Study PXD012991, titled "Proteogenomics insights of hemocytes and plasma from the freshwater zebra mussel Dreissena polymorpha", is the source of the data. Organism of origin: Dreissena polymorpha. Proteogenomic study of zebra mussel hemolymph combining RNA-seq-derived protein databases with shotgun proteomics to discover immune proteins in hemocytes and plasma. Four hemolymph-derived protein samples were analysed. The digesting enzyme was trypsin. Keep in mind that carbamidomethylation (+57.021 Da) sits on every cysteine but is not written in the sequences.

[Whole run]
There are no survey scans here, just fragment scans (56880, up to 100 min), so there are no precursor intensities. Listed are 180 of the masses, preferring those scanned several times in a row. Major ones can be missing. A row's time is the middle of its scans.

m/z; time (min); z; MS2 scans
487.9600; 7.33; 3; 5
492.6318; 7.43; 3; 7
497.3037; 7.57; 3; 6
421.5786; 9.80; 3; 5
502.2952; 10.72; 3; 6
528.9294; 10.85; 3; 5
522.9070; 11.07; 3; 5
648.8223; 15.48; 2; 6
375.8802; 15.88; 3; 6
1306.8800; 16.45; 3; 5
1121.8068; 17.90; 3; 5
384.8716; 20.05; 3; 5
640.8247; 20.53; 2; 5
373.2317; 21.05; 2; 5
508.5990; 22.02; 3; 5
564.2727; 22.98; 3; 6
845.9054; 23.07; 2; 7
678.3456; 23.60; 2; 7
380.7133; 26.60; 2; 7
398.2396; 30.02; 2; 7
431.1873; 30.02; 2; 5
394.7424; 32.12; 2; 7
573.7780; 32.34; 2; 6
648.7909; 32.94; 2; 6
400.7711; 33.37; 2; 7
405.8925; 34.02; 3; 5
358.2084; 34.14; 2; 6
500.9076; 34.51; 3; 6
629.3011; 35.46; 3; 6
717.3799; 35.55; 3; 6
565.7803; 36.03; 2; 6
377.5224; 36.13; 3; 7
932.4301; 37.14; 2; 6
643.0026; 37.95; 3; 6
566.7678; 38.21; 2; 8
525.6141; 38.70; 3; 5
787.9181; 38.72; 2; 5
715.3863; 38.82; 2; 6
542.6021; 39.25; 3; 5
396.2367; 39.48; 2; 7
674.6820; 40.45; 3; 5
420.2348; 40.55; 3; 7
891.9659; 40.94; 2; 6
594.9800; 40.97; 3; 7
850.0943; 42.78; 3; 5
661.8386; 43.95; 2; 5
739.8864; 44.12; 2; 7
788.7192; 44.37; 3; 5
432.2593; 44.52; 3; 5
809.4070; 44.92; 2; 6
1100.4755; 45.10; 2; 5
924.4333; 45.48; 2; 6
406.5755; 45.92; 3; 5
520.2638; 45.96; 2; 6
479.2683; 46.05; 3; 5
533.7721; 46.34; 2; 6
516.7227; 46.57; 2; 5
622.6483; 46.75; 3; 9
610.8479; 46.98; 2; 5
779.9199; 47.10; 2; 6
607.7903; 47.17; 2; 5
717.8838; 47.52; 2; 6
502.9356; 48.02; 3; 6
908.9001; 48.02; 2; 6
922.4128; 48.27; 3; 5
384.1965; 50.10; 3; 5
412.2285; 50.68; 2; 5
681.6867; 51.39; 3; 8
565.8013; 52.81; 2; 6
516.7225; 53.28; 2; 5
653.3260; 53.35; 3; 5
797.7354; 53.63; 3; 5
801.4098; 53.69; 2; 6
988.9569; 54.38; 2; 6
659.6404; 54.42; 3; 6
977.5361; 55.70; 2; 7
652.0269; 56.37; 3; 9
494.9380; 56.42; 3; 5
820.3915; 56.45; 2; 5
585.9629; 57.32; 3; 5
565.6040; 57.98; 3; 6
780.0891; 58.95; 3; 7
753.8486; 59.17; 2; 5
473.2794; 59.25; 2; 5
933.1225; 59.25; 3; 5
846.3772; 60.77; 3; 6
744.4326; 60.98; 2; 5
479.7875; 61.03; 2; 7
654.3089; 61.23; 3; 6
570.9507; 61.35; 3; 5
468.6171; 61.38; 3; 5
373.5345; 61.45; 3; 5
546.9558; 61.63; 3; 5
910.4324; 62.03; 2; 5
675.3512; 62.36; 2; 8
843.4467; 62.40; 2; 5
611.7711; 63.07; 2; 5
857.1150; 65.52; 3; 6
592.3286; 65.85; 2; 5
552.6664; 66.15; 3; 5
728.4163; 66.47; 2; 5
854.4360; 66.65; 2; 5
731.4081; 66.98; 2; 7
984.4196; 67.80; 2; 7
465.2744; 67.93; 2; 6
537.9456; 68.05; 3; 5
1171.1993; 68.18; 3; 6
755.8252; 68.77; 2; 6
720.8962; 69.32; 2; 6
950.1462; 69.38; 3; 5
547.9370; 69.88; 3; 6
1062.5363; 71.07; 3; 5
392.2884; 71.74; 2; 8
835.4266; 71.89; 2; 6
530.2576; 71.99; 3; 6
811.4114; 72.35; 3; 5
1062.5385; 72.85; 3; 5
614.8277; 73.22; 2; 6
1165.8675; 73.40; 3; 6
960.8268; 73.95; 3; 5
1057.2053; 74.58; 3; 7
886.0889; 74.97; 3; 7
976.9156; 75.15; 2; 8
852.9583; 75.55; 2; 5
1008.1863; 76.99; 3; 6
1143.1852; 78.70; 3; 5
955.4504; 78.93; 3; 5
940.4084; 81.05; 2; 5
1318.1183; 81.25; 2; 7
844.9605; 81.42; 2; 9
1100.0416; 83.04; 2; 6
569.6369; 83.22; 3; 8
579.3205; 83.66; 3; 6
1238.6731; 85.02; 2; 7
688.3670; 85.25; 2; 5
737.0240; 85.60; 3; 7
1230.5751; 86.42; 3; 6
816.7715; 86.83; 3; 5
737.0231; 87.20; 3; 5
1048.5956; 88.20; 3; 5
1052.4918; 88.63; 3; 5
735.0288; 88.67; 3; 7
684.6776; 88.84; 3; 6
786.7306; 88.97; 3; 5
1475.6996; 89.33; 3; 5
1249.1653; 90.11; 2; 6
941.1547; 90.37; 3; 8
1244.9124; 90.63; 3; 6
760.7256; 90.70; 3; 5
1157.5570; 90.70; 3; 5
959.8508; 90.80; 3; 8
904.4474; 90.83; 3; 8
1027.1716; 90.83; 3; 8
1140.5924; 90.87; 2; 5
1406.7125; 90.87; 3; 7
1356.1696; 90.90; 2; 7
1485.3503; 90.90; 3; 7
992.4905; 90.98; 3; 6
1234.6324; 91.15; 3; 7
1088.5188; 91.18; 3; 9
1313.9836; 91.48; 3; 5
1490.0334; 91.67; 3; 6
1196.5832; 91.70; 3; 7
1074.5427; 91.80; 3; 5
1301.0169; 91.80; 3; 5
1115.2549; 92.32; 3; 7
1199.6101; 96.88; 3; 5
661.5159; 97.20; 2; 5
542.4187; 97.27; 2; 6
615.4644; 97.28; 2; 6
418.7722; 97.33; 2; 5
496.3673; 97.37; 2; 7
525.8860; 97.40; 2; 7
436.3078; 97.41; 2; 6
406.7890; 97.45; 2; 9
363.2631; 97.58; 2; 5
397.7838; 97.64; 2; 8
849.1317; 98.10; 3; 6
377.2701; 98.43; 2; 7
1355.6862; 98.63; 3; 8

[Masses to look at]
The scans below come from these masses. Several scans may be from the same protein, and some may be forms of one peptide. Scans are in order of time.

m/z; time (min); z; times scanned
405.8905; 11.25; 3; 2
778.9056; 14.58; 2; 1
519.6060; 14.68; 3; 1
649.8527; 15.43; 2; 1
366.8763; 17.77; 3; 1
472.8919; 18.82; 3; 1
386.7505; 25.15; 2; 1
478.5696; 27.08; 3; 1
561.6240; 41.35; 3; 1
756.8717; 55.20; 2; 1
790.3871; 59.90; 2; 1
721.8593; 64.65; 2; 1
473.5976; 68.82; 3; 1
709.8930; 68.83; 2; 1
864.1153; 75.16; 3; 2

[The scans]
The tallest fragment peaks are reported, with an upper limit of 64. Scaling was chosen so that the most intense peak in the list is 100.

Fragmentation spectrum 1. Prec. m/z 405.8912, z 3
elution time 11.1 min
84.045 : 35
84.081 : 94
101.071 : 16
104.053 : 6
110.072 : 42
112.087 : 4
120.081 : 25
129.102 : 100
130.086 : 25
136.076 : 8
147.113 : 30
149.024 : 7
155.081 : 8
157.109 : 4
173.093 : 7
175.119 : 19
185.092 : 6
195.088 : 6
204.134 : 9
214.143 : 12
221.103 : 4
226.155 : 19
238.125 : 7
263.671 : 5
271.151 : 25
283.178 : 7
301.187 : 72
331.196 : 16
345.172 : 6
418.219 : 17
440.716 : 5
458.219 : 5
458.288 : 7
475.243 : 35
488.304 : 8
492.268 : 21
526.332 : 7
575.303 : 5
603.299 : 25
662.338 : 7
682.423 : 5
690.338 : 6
Proposed peptide: RNFGQSPKPGK
Estimated confidence: 0.99
From: RRM domain-containing protein (DPMN_105258, A0A9D4H975)
Ion assignments: 147.11 [y1] | 204.13 [y2] | 301.19 [y3] | 526.33 [y5] | 263.67 [y5^2] | 271.15 [b2] | 418.22 [b3] | 475.24 [b4] | 238.13 [b4^2] | 603.30 [b5] | 690.34 [b6] | 129.10 [y1-18] | 130.09 [y1-17] | 283.18 [y3-18] | 458.22 [b4-17] | 575.30 [a5] | 662.34 [a6] | 84.05 [imm. Q-17] | 84.08 [imm. K-17] | 101.07 [imm. Q] | 112.09 [imm. R-17] | 120.08 [imm. F]

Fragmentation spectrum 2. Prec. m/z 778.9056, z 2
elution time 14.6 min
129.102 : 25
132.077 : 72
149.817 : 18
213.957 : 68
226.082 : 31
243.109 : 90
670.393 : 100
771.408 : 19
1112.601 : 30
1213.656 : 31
Proposed peptide: NQTTGEGAKPLNQAK
Estimated confidence: 0.90
From: RRM domain-containing protein (DPMN_105258, A0A9D4H975)
Ion assignments: 670.39 [y6] | 1112.60 [y11] | 1213.66 [y12] | 243.11 [b2] | 129.10 [y1-18] | 226.08 [b2-17]

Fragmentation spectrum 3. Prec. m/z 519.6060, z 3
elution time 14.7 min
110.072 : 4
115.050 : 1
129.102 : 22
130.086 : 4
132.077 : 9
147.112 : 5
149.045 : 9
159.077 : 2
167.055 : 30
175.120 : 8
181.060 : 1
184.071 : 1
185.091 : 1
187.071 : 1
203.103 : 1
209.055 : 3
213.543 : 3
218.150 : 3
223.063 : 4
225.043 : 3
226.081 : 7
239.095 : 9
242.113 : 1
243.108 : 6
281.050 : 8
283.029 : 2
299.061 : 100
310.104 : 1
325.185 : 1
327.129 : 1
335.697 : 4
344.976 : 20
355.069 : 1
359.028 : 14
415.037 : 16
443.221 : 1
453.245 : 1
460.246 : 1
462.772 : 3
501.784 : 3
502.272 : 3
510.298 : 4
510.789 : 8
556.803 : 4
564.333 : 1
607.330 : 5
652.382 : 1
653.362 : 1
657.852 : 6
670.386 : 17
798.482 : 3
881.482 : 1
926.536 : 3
Proposed peptide: NQTTGEGAKPLNQAK
Estimated confidence: 0.99
From: RRM domain-containing protein (DPMN_105258, A0A9D4H975)
Ion assignments: 147.11 [y1] | 218.15 [y2] | 460.25 [y4] | 670.39 [y6] | 335.70 [y6^2] | 798.48 [y7] | 926.54 [y9] | 556.80 [y11^2] | 607.33 [y12^2] | 657.85 [y13^2] | 243.11 [b2] | 129.10 [y1-18] | 130.09 [y1-17] | 443.22 [y4-17] | 653.36 [y6-17] | 226.08 [b2-17] | 327.13 [b3-17]

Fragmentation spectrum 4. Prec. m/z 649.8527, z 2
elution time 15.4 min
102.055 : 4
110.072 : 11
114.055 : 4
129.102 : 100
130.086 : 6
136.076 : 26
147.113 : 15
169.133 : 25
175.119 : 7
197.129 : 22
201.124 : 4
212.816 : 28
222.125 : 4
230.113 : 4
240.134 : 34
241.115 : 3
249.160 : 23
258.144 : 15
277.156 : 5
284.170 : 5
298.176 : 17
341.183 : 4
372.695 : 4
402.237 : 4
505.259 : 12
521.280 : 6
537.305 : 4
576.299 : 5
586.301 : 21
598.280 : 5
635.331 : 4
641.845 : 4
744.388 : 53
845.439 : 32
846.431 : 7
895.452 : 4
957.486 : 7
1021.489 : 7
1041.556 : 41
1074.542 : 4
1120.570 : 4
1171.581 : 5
Proposed peptide: KEPVTPAATQEK
Estimated confidence: 0.99
From: RRM domain-containing protein (DPMN_105258, A0A9D4H975)
Ion assignments: 147.11 [y1] | 505.26 [y4] | 576.30 [y5] | 744.39 [y7] | 372.70 [y7^2] | 845.44 [y8] | 1041.56 [y10] | 521.28 [y10^2] | 258.14 [b2] | 129.10 [y1-18] | 130.09 [y1-17] | 240.13 [b2-18] | 241.12 [b2-17] | 537.31 [b5-18] | 635.33 [b6-17] | 298.18 [internal-PVT] | 341.18 [internal-TPAA] | 598.28 [internal-PAATQE] | 102.06 [imm. E]

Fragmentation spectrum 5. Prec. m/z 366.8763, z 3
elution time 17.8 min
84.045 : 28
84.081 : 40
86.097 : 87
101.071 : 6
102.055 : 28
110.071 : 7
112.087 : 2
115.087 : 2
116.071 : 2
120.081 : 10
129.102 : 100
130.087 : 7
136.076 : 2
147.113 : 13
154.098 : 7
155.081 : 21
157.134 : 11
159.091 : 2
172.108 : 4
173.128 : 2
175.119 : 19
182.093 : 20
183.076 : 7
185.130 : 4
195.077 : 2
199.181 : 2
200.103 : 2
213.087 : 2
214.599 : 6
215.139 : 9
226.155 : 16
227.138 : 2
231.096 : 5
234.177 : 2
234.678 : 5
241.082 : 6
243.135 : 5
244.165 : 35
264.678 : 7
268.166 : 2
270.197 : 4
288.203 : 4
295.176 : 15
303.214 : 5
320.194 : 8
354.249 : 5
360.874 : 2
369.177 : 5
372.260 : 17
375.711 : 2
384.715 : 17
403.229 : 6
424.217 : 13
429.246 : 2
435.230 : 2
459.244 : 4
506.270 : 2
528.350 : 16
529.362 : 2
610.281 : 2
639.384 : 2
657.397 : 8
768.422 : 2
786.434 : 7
Proposed peptide: QAIEEGVKPK
Estimated confidence: 0.99
From: RRM domain-containing protein (DPMN_105258, A0A9D4H975)
Ion assignments: 147.11 [y1] | 244.17 [y2] | 372.26 [y3] | 528.35 [y5] | 264.68 [y5^2] | 657.40 [y6] | 786.43 [y7] | 200.10 [b2] | 129.10 [y1-18] | 130.09 [y1-17] | 226.16 [y2-18] | 227.14 [y2-17] | 354.25 [y3-18] | 639.38 [y6-18] | 320.19 [y6-18^2] | 768.42 [y7-18] | 384.72 [y7-18^2] | 182.09 [b2-18] | 183.08 [b2-17] | 295.18 [b3-18] | 424.22 [b4-18] | 610.28 [b6-18] | 101.07 [a1] | 172.11 [a2] | 360.87 [precursor-18^3] | 157.13 [internal-AI-28] | 185.13 [internal-AI] | 215.14 [internal-IE-28] | 243.14 [internal-IE] | 84.05 [imm. E-18] | 84.08 [imm. K-17] | 86.10 [imm. L/I] | 102.06 [imm. E]

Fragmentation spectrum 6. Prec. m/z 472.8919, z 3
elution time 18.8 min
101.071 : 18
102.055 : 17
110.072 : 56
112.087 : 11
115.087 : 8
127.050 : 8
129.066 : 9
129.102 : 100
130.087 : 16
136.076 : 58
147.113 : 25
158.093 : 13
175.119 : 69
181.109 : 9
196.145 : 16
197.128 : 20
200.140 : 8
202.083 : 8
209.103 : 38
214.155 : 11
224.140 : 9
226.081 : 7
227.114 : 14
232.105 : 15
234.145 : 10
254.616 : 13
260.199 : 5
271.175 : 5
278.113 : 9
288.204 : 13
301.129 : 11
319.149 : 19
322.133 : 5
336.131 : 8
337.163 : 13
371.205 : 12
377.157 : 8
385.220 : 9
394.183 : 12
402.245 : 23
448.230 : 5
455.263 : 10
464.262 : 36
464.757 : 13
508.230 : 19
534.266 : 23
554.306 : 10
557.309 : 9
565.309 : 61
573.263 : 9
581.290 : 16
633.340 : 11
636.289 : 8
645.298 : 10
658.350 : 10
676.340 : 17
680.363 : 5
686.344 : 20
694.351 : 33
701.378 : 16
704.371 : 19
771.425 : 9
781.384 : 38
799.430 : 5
Proposed peptide: HAQGNQSEYNLR
Estimated confidence: 0.99
From: Transmembrane protein (DPMN_008341, A0A9D4MXW6)
Ion assignments: 175.12 [y1] | 288.20 [y2] | 402.25 [y3] | 565.31 [y4] | 694.35 [y5] | 781.38 [y6] | 209.10 [b2] | 337.16 [b3] | 394.18 [b4] | 508.23 [b5] | 254.62 [b5^2] | 636.29 [b6] | 158.09 [y1-17] | 271.18 [y2-17] | 385.22 [y3-17] | 676.34 [y5-18] | 319.15 [b3-18] | 377.16 [b4-17] | 181.11 [a2] | 278.11 [internal-YN] | 101.07 [imm. Q] | 102.06 [imm. E] | 110.07 [imm. H] | 112.09 [imm. R-17] | 136.08 [imm. Y]

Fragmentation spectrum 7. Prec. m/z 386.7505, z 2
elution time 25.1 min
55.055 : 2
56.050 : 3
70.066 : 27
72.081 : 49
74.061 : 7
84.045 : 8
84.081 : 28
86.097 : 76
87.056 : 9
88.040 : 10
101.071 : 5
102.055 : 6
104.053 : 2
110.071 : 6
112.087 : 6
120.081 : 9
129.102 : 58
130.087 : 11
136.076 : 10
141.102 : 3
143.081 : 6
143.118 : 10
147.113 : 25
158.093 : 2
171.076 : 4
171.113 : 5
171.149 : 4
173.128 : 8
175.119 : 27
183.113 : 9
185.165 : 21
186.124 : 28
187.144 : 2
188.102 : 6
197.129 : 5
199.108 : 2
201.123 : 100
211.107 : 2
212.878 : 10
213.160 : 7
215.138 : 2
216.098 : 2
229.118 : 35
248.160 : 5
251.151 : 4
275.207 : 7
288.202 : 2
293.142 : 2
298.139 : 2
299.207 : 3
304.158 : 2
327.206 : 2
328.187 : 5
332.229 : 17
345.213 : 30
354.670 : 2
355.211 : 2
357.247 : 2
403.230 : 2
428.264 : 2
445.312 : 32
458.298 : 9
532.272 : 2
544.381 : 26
Proposed peptide: DLVLGKK
Estimated confidence: 0.95
From: RRM domain-containing protein (DPMN_105258, A0A9D4H975)
Ion assignments: 147.11 [y1] | 275.21 [y2] | 332.23 [y3] | 445.31 [y4] | 544.38 [y5] | 229.12 [b2] | 328.19 [b3] | 129.10 [y1-18] | 130.09 [y1-17] | 211.11 [b2-18] | 88.04 [a1] | 201.12 [a2] | 143.12 [internal-LG-28] | 171.11 [internal-LG] | 185.17 [internal-LV-28] | 186.12 [internal-GK] | 213.16 [internal-LV] | 299.21 [internal-LGK] | 72.08 [imm. V] | 84.08 [imm. K-17] | 86.10 [imm. L/I]

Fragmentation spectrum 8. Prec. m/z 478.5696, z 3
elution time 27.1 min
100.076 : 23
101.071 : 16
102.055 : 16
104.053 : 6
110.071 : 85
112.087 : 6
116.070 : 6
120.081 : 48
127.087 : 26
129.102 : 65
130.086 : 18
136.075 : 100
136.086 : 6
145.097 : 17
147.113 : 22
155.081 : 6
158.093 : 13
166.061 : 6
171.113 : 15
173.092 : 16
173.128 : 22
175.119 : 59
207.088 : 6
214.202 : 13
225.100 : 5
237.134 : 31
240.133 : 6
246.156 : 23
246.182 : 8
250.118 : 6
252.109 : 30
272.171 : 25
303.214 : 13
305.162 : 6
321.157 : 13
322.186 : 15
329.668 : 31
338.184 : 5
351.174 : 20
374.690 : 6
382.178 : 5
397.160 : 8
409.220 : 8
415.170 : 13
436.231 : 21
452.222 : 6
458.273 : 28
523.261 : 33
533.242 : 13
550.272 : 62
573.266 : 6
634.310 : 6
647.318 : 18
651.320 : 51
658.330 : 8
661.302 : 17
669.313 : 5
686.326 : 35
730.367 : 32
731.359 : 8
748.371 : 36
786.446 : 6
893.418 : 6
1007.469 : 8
Proposed peptide: ATVHNYPTNNFR
Estimated confidence: 0.99
From: RRM domain-containing protein (DPMN_105258, A0A9D4H975)
Ion assignments: 175.12 [y1] | 322.19 [y2] | 436.23 [y3] | 550.27 [y4] | 651.32 [y5] | 748.37 [y6] | 374.69 [y6^2] | 173.09 [b2] | 409.22 [b4] | 523.26 [b5] | 686.33 [b6] | 158.09 [y1-17] | 305.16 [y2-17] | 533.24 [y4-17] | 730.37 [y6-18] | 893.42 [y7-18] | 1007.47 [y8-18] | 155.08 [b2-18] | 145.10 [a2] | 658.33 [a6] | 237.13 [internal-VH] | 252.11 [internal-HN] | 338.18 [internal-TVH] | 415.17 [internal-HNY] | 452.22 [internal-TVHN] | 110.07 [imm. H] | 112.09 [imm. R-17] | 120.08 [imm. F] | 136.08 [imm. Y]

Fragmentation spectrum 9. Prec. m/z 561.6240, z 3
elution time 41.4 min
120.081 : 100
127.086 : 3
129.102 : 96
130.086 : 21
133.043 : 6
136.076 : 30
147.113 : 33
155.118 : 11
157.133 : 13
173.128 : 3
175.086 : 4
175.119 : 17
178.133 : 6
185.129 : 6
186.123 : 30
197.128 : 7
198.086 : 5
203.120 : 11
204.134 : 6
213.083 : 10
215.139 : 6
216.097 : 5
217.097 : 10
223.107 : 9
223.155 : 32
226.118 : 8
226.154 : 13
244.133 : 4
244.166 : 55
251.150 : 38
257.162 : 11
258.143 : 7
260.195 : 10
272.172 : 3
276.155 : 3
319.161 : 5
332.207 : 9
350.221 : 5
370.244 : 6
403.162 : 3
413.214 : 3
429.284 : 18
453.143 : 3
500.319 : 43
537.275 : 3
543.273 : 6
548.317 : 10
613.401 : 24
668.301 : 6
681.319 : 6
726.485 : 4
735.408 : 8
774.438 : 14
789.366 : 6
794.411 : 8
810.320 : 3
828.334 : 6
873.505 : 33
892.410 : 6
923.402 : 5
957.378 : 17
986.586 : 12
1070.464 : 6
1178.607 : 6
Proposed peptide: FNDKYCELLAGKPK
Estimated confidence: 0.99
From: Caspase family p20 domain-containing protein (DPMN_035546, A0A9D4M9V7)
Ion assignments: 147.11 [y1] | 244.17 [y2] | 429.28 [y4] | 500.32 [y5] | 613.40 [y6] | 726.49 [y7] | 668.30 [b5] | 828.33 [b6] | 957.38 [b7] | 1070.46 [b8] | 129.10 [y1-18] | 130.09 [y1-17] | 226.15 [y2-18] | 810.32 [b6-18] | 157.13 [internal-LA-28] | 185.13 [internal-LA] | 186.12 [internal-GK] | 257.16 [internal-AGK] | 370.24 [internal-LAGK] | 403.16 [internal-CEL] | 453.14 [internal-YCE] | 120.08 [imm. F] | 133.04 [imm. C(cam)] | 136.08 [imm. Y]

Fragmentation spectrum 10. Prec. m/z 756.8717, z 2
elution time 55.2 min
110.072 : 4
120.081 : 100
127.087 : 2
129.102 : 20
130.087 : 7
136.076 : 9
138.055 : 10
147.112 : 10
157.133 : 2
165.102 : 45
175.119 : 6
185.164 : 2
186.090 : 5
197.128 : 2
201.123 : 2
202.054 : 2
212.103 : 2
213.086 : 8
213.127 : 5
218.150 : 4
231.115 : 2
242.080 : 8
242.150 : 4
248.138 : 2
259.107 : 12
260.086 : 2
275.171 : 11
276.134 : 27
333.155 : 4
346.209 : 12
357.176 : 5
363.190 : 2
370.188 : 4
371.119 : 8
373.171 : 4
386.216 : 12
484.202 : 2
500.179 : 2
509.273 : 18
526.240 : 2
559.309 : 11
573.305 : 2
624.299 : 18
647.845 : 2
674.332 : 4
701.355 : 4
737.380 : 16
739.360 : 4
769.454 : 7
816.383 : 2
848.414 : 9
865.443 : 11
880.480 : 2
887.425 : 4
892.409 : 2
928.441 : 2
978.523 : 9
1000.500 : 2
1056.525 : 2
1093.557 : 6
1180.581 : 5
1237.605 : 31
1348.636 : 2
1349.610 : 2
Proposed peptide: FQGSDLQIDYAGAK
Estimated confidence: 0.99
From: RRM domain-containing protein (DPMN_105258, A0A9D4H975)
Ion assignments: 147.11 [y1] | 218.15 [y2] | 275.17 [y3] | 346.21 [y4] | 509.27 [y5] | 624.30 [y6] | 737.38 [y7] | 865.44 [y8] | 978.52 [y9] | 1093.56 [y10] | 1180.58 [y11] | 1237.61 [y12] | 276.13 [b2] | 333.16 [b3] | 129.10 [y1-18] | 130.09 [y1-17] | 201.12 [y2-17] | 848.41 [y8-17] | 674.33 [y13-18^2] | 259.11 [b2-17] | 1348.64 [b13-18] | 1349.61 [b13-17] | 248.14 [a2] | 242.15 [internal-LQ] | 260.09 [internal-GSD] | 357.18 [internal-DLQ] | 373.17 [internal-GSDL] | 120.08 [imm. F] | 136.08 [imm. Y]

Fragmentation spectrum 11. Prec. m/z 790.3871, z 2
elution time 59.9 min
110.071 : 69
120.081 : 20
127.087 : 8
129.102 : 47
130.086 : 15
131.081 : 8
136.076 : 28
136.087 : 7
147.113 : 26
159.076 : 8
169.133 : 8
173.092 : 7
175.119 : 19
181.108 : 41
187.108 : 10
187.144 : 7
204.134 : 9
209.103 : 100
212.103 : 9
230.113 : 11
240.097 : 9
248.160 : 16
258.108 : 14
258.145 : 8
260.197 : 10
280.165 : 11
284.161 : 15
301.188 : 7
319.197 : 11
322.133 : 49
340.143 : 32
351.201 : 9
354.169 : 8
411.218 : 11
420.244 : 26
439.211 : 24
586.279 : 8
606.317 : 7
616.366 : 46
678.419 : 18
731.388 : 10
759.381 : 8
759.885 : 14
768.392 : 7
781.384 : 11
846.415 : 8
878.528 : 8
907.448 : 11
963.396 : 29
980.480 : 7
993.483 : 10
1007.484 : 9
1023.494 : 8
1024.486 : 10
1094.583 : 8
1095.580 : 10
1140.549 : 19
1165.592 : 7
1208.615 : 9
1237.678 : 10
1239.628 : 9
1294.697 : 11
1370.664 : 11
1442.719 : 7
Proposed peptide: HAMVFFDDPVTATK at M+1
Estimated confidence: 0.99
From: RRM domain-containing protein (DPMN_105258, A0A9D4H975)
Ion assignments: 147.11 [y1] | 248.16 [y2] | 319.20 [y3] | 420.24 [y4] | 616.37 [y6] | 731.39 [y7] | 846.42 [y8] | 993.48 [y9] | 1140.55 [y10] | 1239.63 [y11] | 1370.66 [y12] | 209.10 [b2] | 340.14 [b3] | 439.21 [b4] | 586.28 [b5] | 963.40 [b8] | 129.10 [y1-18] | 130.09 [y1-17] | 301.19 [y3-18] | 322.13 [b3-18] | 181.11 [a2] | 411.22 [a4] | 173.09 [internal-TA] | 110.07 [imm. H] | 120.08 [imm. F]

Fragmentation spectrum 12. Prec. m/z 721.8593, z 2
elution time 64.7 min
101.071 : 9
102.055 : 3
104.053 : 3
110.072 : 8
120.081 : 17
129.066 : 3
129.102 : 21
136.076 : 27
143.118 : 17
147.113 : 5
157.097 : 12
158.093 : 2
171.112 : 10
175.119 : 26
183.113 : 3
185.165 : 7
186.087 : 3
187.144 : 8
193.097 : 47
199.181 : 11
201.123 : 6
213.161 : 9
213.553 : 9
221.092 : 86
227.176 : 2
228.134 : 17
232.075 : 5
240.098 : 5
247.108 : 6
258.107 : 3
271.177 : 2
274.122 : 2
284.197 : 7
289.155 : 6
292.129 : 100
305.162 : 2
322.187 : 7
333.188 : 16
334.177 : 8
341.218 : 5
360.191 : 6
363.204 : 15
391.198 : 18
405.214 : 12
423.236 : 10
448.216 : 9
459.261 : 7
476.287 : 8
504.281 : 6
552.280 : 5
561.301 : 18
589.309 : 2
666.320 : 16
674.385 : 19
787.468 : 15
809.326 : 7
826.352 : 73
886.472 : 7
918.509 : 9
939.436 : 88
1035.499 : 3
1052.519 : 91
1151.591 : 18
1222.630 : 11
Proposed peptide: GYAVLICNETFR
Estimated confidence: 0.99
From: Caspase family p20 domain-containing protein (DPMN_035546, A0A9D4M9V7)
Ion assignments: 175.12 [y1] | 322.19 [y2] | 423.24 [y3] | 552.28 [y4] | 666.32 [y5] | 826.35 [y6] | 939.44 [y7] | 1052.52 [y8] | 1151.59 [y9] | 1222.63 [y10] | 221.09 [b2] | 292.13 [b3] | 391.20 [b4] | 504.28 [b5] | 158.09 [y1-17] | 305.16 [y2-17] | 809.33 [y6-17] | 1035.50 [y8-17] | 274.12 [b3-18] | 193.10 [a2] | 363.20 [a4] | 476.29 [a5] | 143.12 [internal-AV-28] | 171.11 [internal-AV] | 185.17 [internal-VL-28] | 199.18 [internal-LI-28] | 213.16 [internal-VL] | 227.18 [internal-LI] | 284.20 [internal-AVL] | 334.18 [internal-YAV] | 102.06 [imm. E] | 120.08 [imm. F] | 136.08 [imm. Y]

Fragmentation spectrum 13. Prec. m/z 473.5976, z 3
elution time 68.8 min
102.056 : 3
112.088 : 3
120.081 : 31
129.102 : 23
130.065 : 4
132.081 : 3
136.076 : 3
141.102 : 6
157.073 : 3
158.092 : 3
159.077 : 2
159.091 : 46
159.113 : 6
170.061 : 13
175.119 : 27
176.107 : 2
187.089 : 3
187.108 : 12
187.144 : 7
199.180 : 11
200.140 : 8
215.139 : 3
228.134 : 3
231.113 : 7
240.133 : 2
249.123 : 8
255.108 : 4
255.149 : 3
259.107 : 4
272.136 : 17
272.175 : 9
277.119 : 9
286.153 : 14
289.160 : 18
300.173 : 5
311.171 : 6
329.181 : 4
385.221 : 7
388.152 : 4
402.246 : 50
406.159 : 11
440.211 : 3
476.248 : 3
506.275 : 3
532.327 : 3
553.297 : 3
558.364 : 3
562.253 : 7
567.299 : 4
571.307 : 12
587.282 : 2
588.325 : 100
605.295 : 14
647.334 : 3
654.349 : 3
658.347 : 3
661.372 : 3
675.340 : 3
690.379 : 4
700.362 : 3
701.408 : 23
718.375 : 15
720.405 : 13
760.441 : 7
Proposed peptide: AKEFEIIWLNR
Estimated confidence: 0.99
From: Caspase family p20 domain-containing protein (DPMN_035546, A0A9D4M9V7)
Ion assignments: 175.12 [y1] | 289.16 [y2] | 402.25 [y3] | 588.33 [y4] | 701.41 [y5] | 200.14 [b2] | 329.18 [b3] | 476.25 [b4] | 605.30 [b5] | 718.38 [b6] | 158.09 [y1-17] | 272.14 [y2-17] | 385.22 [y3-17] | 286.15 [y4-17^2] | 311.17 [b3-18] | 587.28 [b5-18] | 700.36 [b6-18] | 690.38 [a6] | 228.13 [internal-LN] | 249.12 [internal-EF-28] | 259.11 [internal-EF-18] | 277.12 [internal-EF] | 388.15 [internal-EFE-18] | 406.16 [internal-EFE] | 102.06 [imm. E] | 112.09 [imm. R-17] | 120.08 [imm. F] | 159.09 [imm. W]

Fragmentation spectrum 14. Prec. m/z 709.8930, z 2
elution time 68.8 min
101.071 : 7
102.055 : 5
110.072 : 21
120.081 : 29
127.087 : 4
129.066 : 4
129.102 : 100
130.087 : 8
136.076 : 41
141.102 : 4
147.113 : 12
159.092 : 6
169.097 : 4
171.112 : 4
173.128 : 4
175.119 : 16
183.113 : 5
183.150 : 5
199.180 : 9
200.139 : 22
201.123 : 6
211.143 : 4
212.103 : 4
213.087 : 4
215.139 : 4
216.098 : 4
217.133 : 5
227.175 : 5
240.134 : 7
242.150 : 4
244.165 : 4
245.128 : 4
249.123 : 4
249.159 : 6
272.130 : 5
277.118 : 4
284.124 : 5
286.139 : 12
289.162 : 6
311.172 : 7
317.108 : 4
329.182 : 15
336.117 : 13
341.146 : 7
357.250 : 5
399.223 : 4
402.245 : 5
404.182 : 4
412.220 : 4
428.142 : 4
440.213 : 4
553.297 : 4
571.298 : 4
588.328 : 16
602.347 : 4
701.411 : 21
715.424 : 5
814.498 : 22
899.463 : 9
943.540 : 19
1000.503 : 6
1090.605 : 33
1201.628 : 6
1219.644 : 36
Same neutral mass as scan 13, in a different charge state and at about the same time. Shared peaks include that scan's b2, b3, y1, y2, y3, y4 and y5.
Proposed peptide: AKEFEIIWLNR
Estimated confidence: 0.99
From: Caspase family p20 domain-containing protein (DPMN_035546, A0A9D4M9V7)
Ion assignments: 175.12 [y1] | 289.16 [y2] | 402.25 [y3] | 588.33 [y4] | 701.41 [y5] | 814.50 [y6] | 943.54 [y7] | 1090.61 [y8] | 1219.64 [y9] | 200.14 [b2] | 329.18 [b3] | 571.30 [y4-17] | 1201.63 [y9-18] | 183.11 [b2-17] | 311.17 [b3-18] | 1000.50 [b8-17] | 199.18 [internal-II-28] | 227.18 [internal-II] | 249.12 [internal-EF-28] | 277.12 [internal-EF] | 102.06 [imm. E] | 120.08 [imm. F] | 159.09 [imm. W]

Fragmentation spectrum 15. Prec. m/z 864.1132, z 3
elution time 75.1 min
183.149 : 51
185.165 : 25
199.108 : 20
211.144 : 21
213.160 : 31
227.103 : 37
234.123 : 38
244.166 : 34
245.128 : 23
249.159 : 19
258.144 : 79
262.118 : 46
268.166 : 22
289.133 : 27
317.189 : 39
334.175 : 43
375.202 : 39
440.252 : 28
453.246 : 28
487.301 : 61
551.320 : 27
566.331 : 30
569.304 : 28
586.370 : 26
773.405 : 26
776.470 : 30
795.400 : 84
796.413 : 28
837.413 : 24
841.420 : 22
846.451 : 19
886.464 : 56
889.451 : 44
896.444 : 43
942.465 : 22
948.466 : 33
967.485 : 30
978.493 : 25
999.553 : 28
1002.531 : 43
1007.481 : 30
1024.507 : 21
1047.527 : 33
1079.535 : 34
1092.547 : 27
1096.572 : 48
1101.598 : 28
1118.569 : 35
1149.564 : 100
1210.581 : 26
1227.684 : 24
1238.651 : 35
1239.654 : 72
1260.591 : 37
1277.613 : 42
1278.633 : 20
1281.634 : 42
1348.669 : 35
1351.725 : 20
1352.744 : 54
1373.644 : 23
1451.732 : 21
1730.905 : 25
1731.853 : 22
Proposed peptide: SGLLSICKPFLYWQTPEHDLGK at M+1
Estimated confidence: 0.90
From: Caspase family p20 domain-containing protein (DPMN_035546, A0A9D4M9V7)
Ion assignments: 569.30 [y5] | 795.40 [y7] | 896.44 [y8] | 1024.51 [y9] | 1210.58 [y10] | 1373.64 [y11] | 258.14 [b3] | 1079.54 [b18^2] | 1007.48 [y9-17] | 440.25 [b5-18] | 889.45 [b15-17^2]

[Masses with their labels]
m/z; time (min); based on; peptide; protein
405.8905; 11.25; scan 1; RNFGQSPKPGK; RRM domain-containing protein (A0A9D4H975)
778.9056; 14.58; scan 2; NQTTGEGAKPLNQAK; RRM domain-containing protein (A0A9D4H975)
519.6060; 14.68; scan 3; NQTTGEGAKPLNQAK; RRM domain-containing protein (A0A9D4H975)
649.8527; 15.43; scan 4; KEPVTPAATQEK; RRM domain-containing protein (A0A9D4H975)
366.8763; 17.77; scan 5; QAIEEGVKPK; RRM domain-containing protein (A0A9D4H975)
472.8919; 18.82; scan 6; HAQGNQSEYNLR; Transmembrane protein (A0A9D4MXW6)
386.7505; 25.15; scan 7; DLVLGKK; RRM domain-containing protein (A0A9D4H975)
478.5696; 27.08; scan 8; ATVHNYPTNNFR; RRM domain-containing protein (A0A9D4H975)
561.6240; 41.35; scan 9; FNDKYCELLAGKPK; Caspase family p20 domain-containing protein (A0A9D4M9V7)
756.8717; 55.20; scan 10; FQGSDLQIDYAGAK; RRM domain-containing protein (A0A9D4H975)
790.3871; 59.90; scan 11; HAMVFFDDPVTATK at M+1; RRM domain-containing protein (A0A9D4H975)
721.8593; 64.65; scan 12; GYAVLICNETFR; Caspase family p20 domain-containing protein (A0A9D4M9V7)
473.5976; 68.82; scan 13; AKEFEIIWLNR; Caspase family p20 domain-containing protein (A0A9D4M9V7)
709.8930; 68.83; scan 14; AKEFEIIWLNR; Caspase family p20 domain-containing protein (A0A9D4M9V7)
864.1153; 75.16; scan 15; SGLLSICKPFLYWQTPEHDLGK at M+1; Caspase family p20 domain-containing protein (A0A9D4M9V7)

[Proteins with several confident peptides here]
- Scans 1, 2, 3, 4, 5, 7, 8, 10 and 11: 8 peptides of RRM domain-containing protein (DPMN_105258, A0A9D4H975). These scans cover residues 47-57, 91-102, 130-154, 241-252, 276-289, 342-355 and 386-392 of its 575 residues.
- Scans 9, 12, 13, 14 and 15: 4 peptides of Caspase family p20 domain-containing protein (DPMN_035546, A0A9D4M9V7). These scans cover residues 19-30, 132-145, 217-227 and 274-295 of its 363 residues.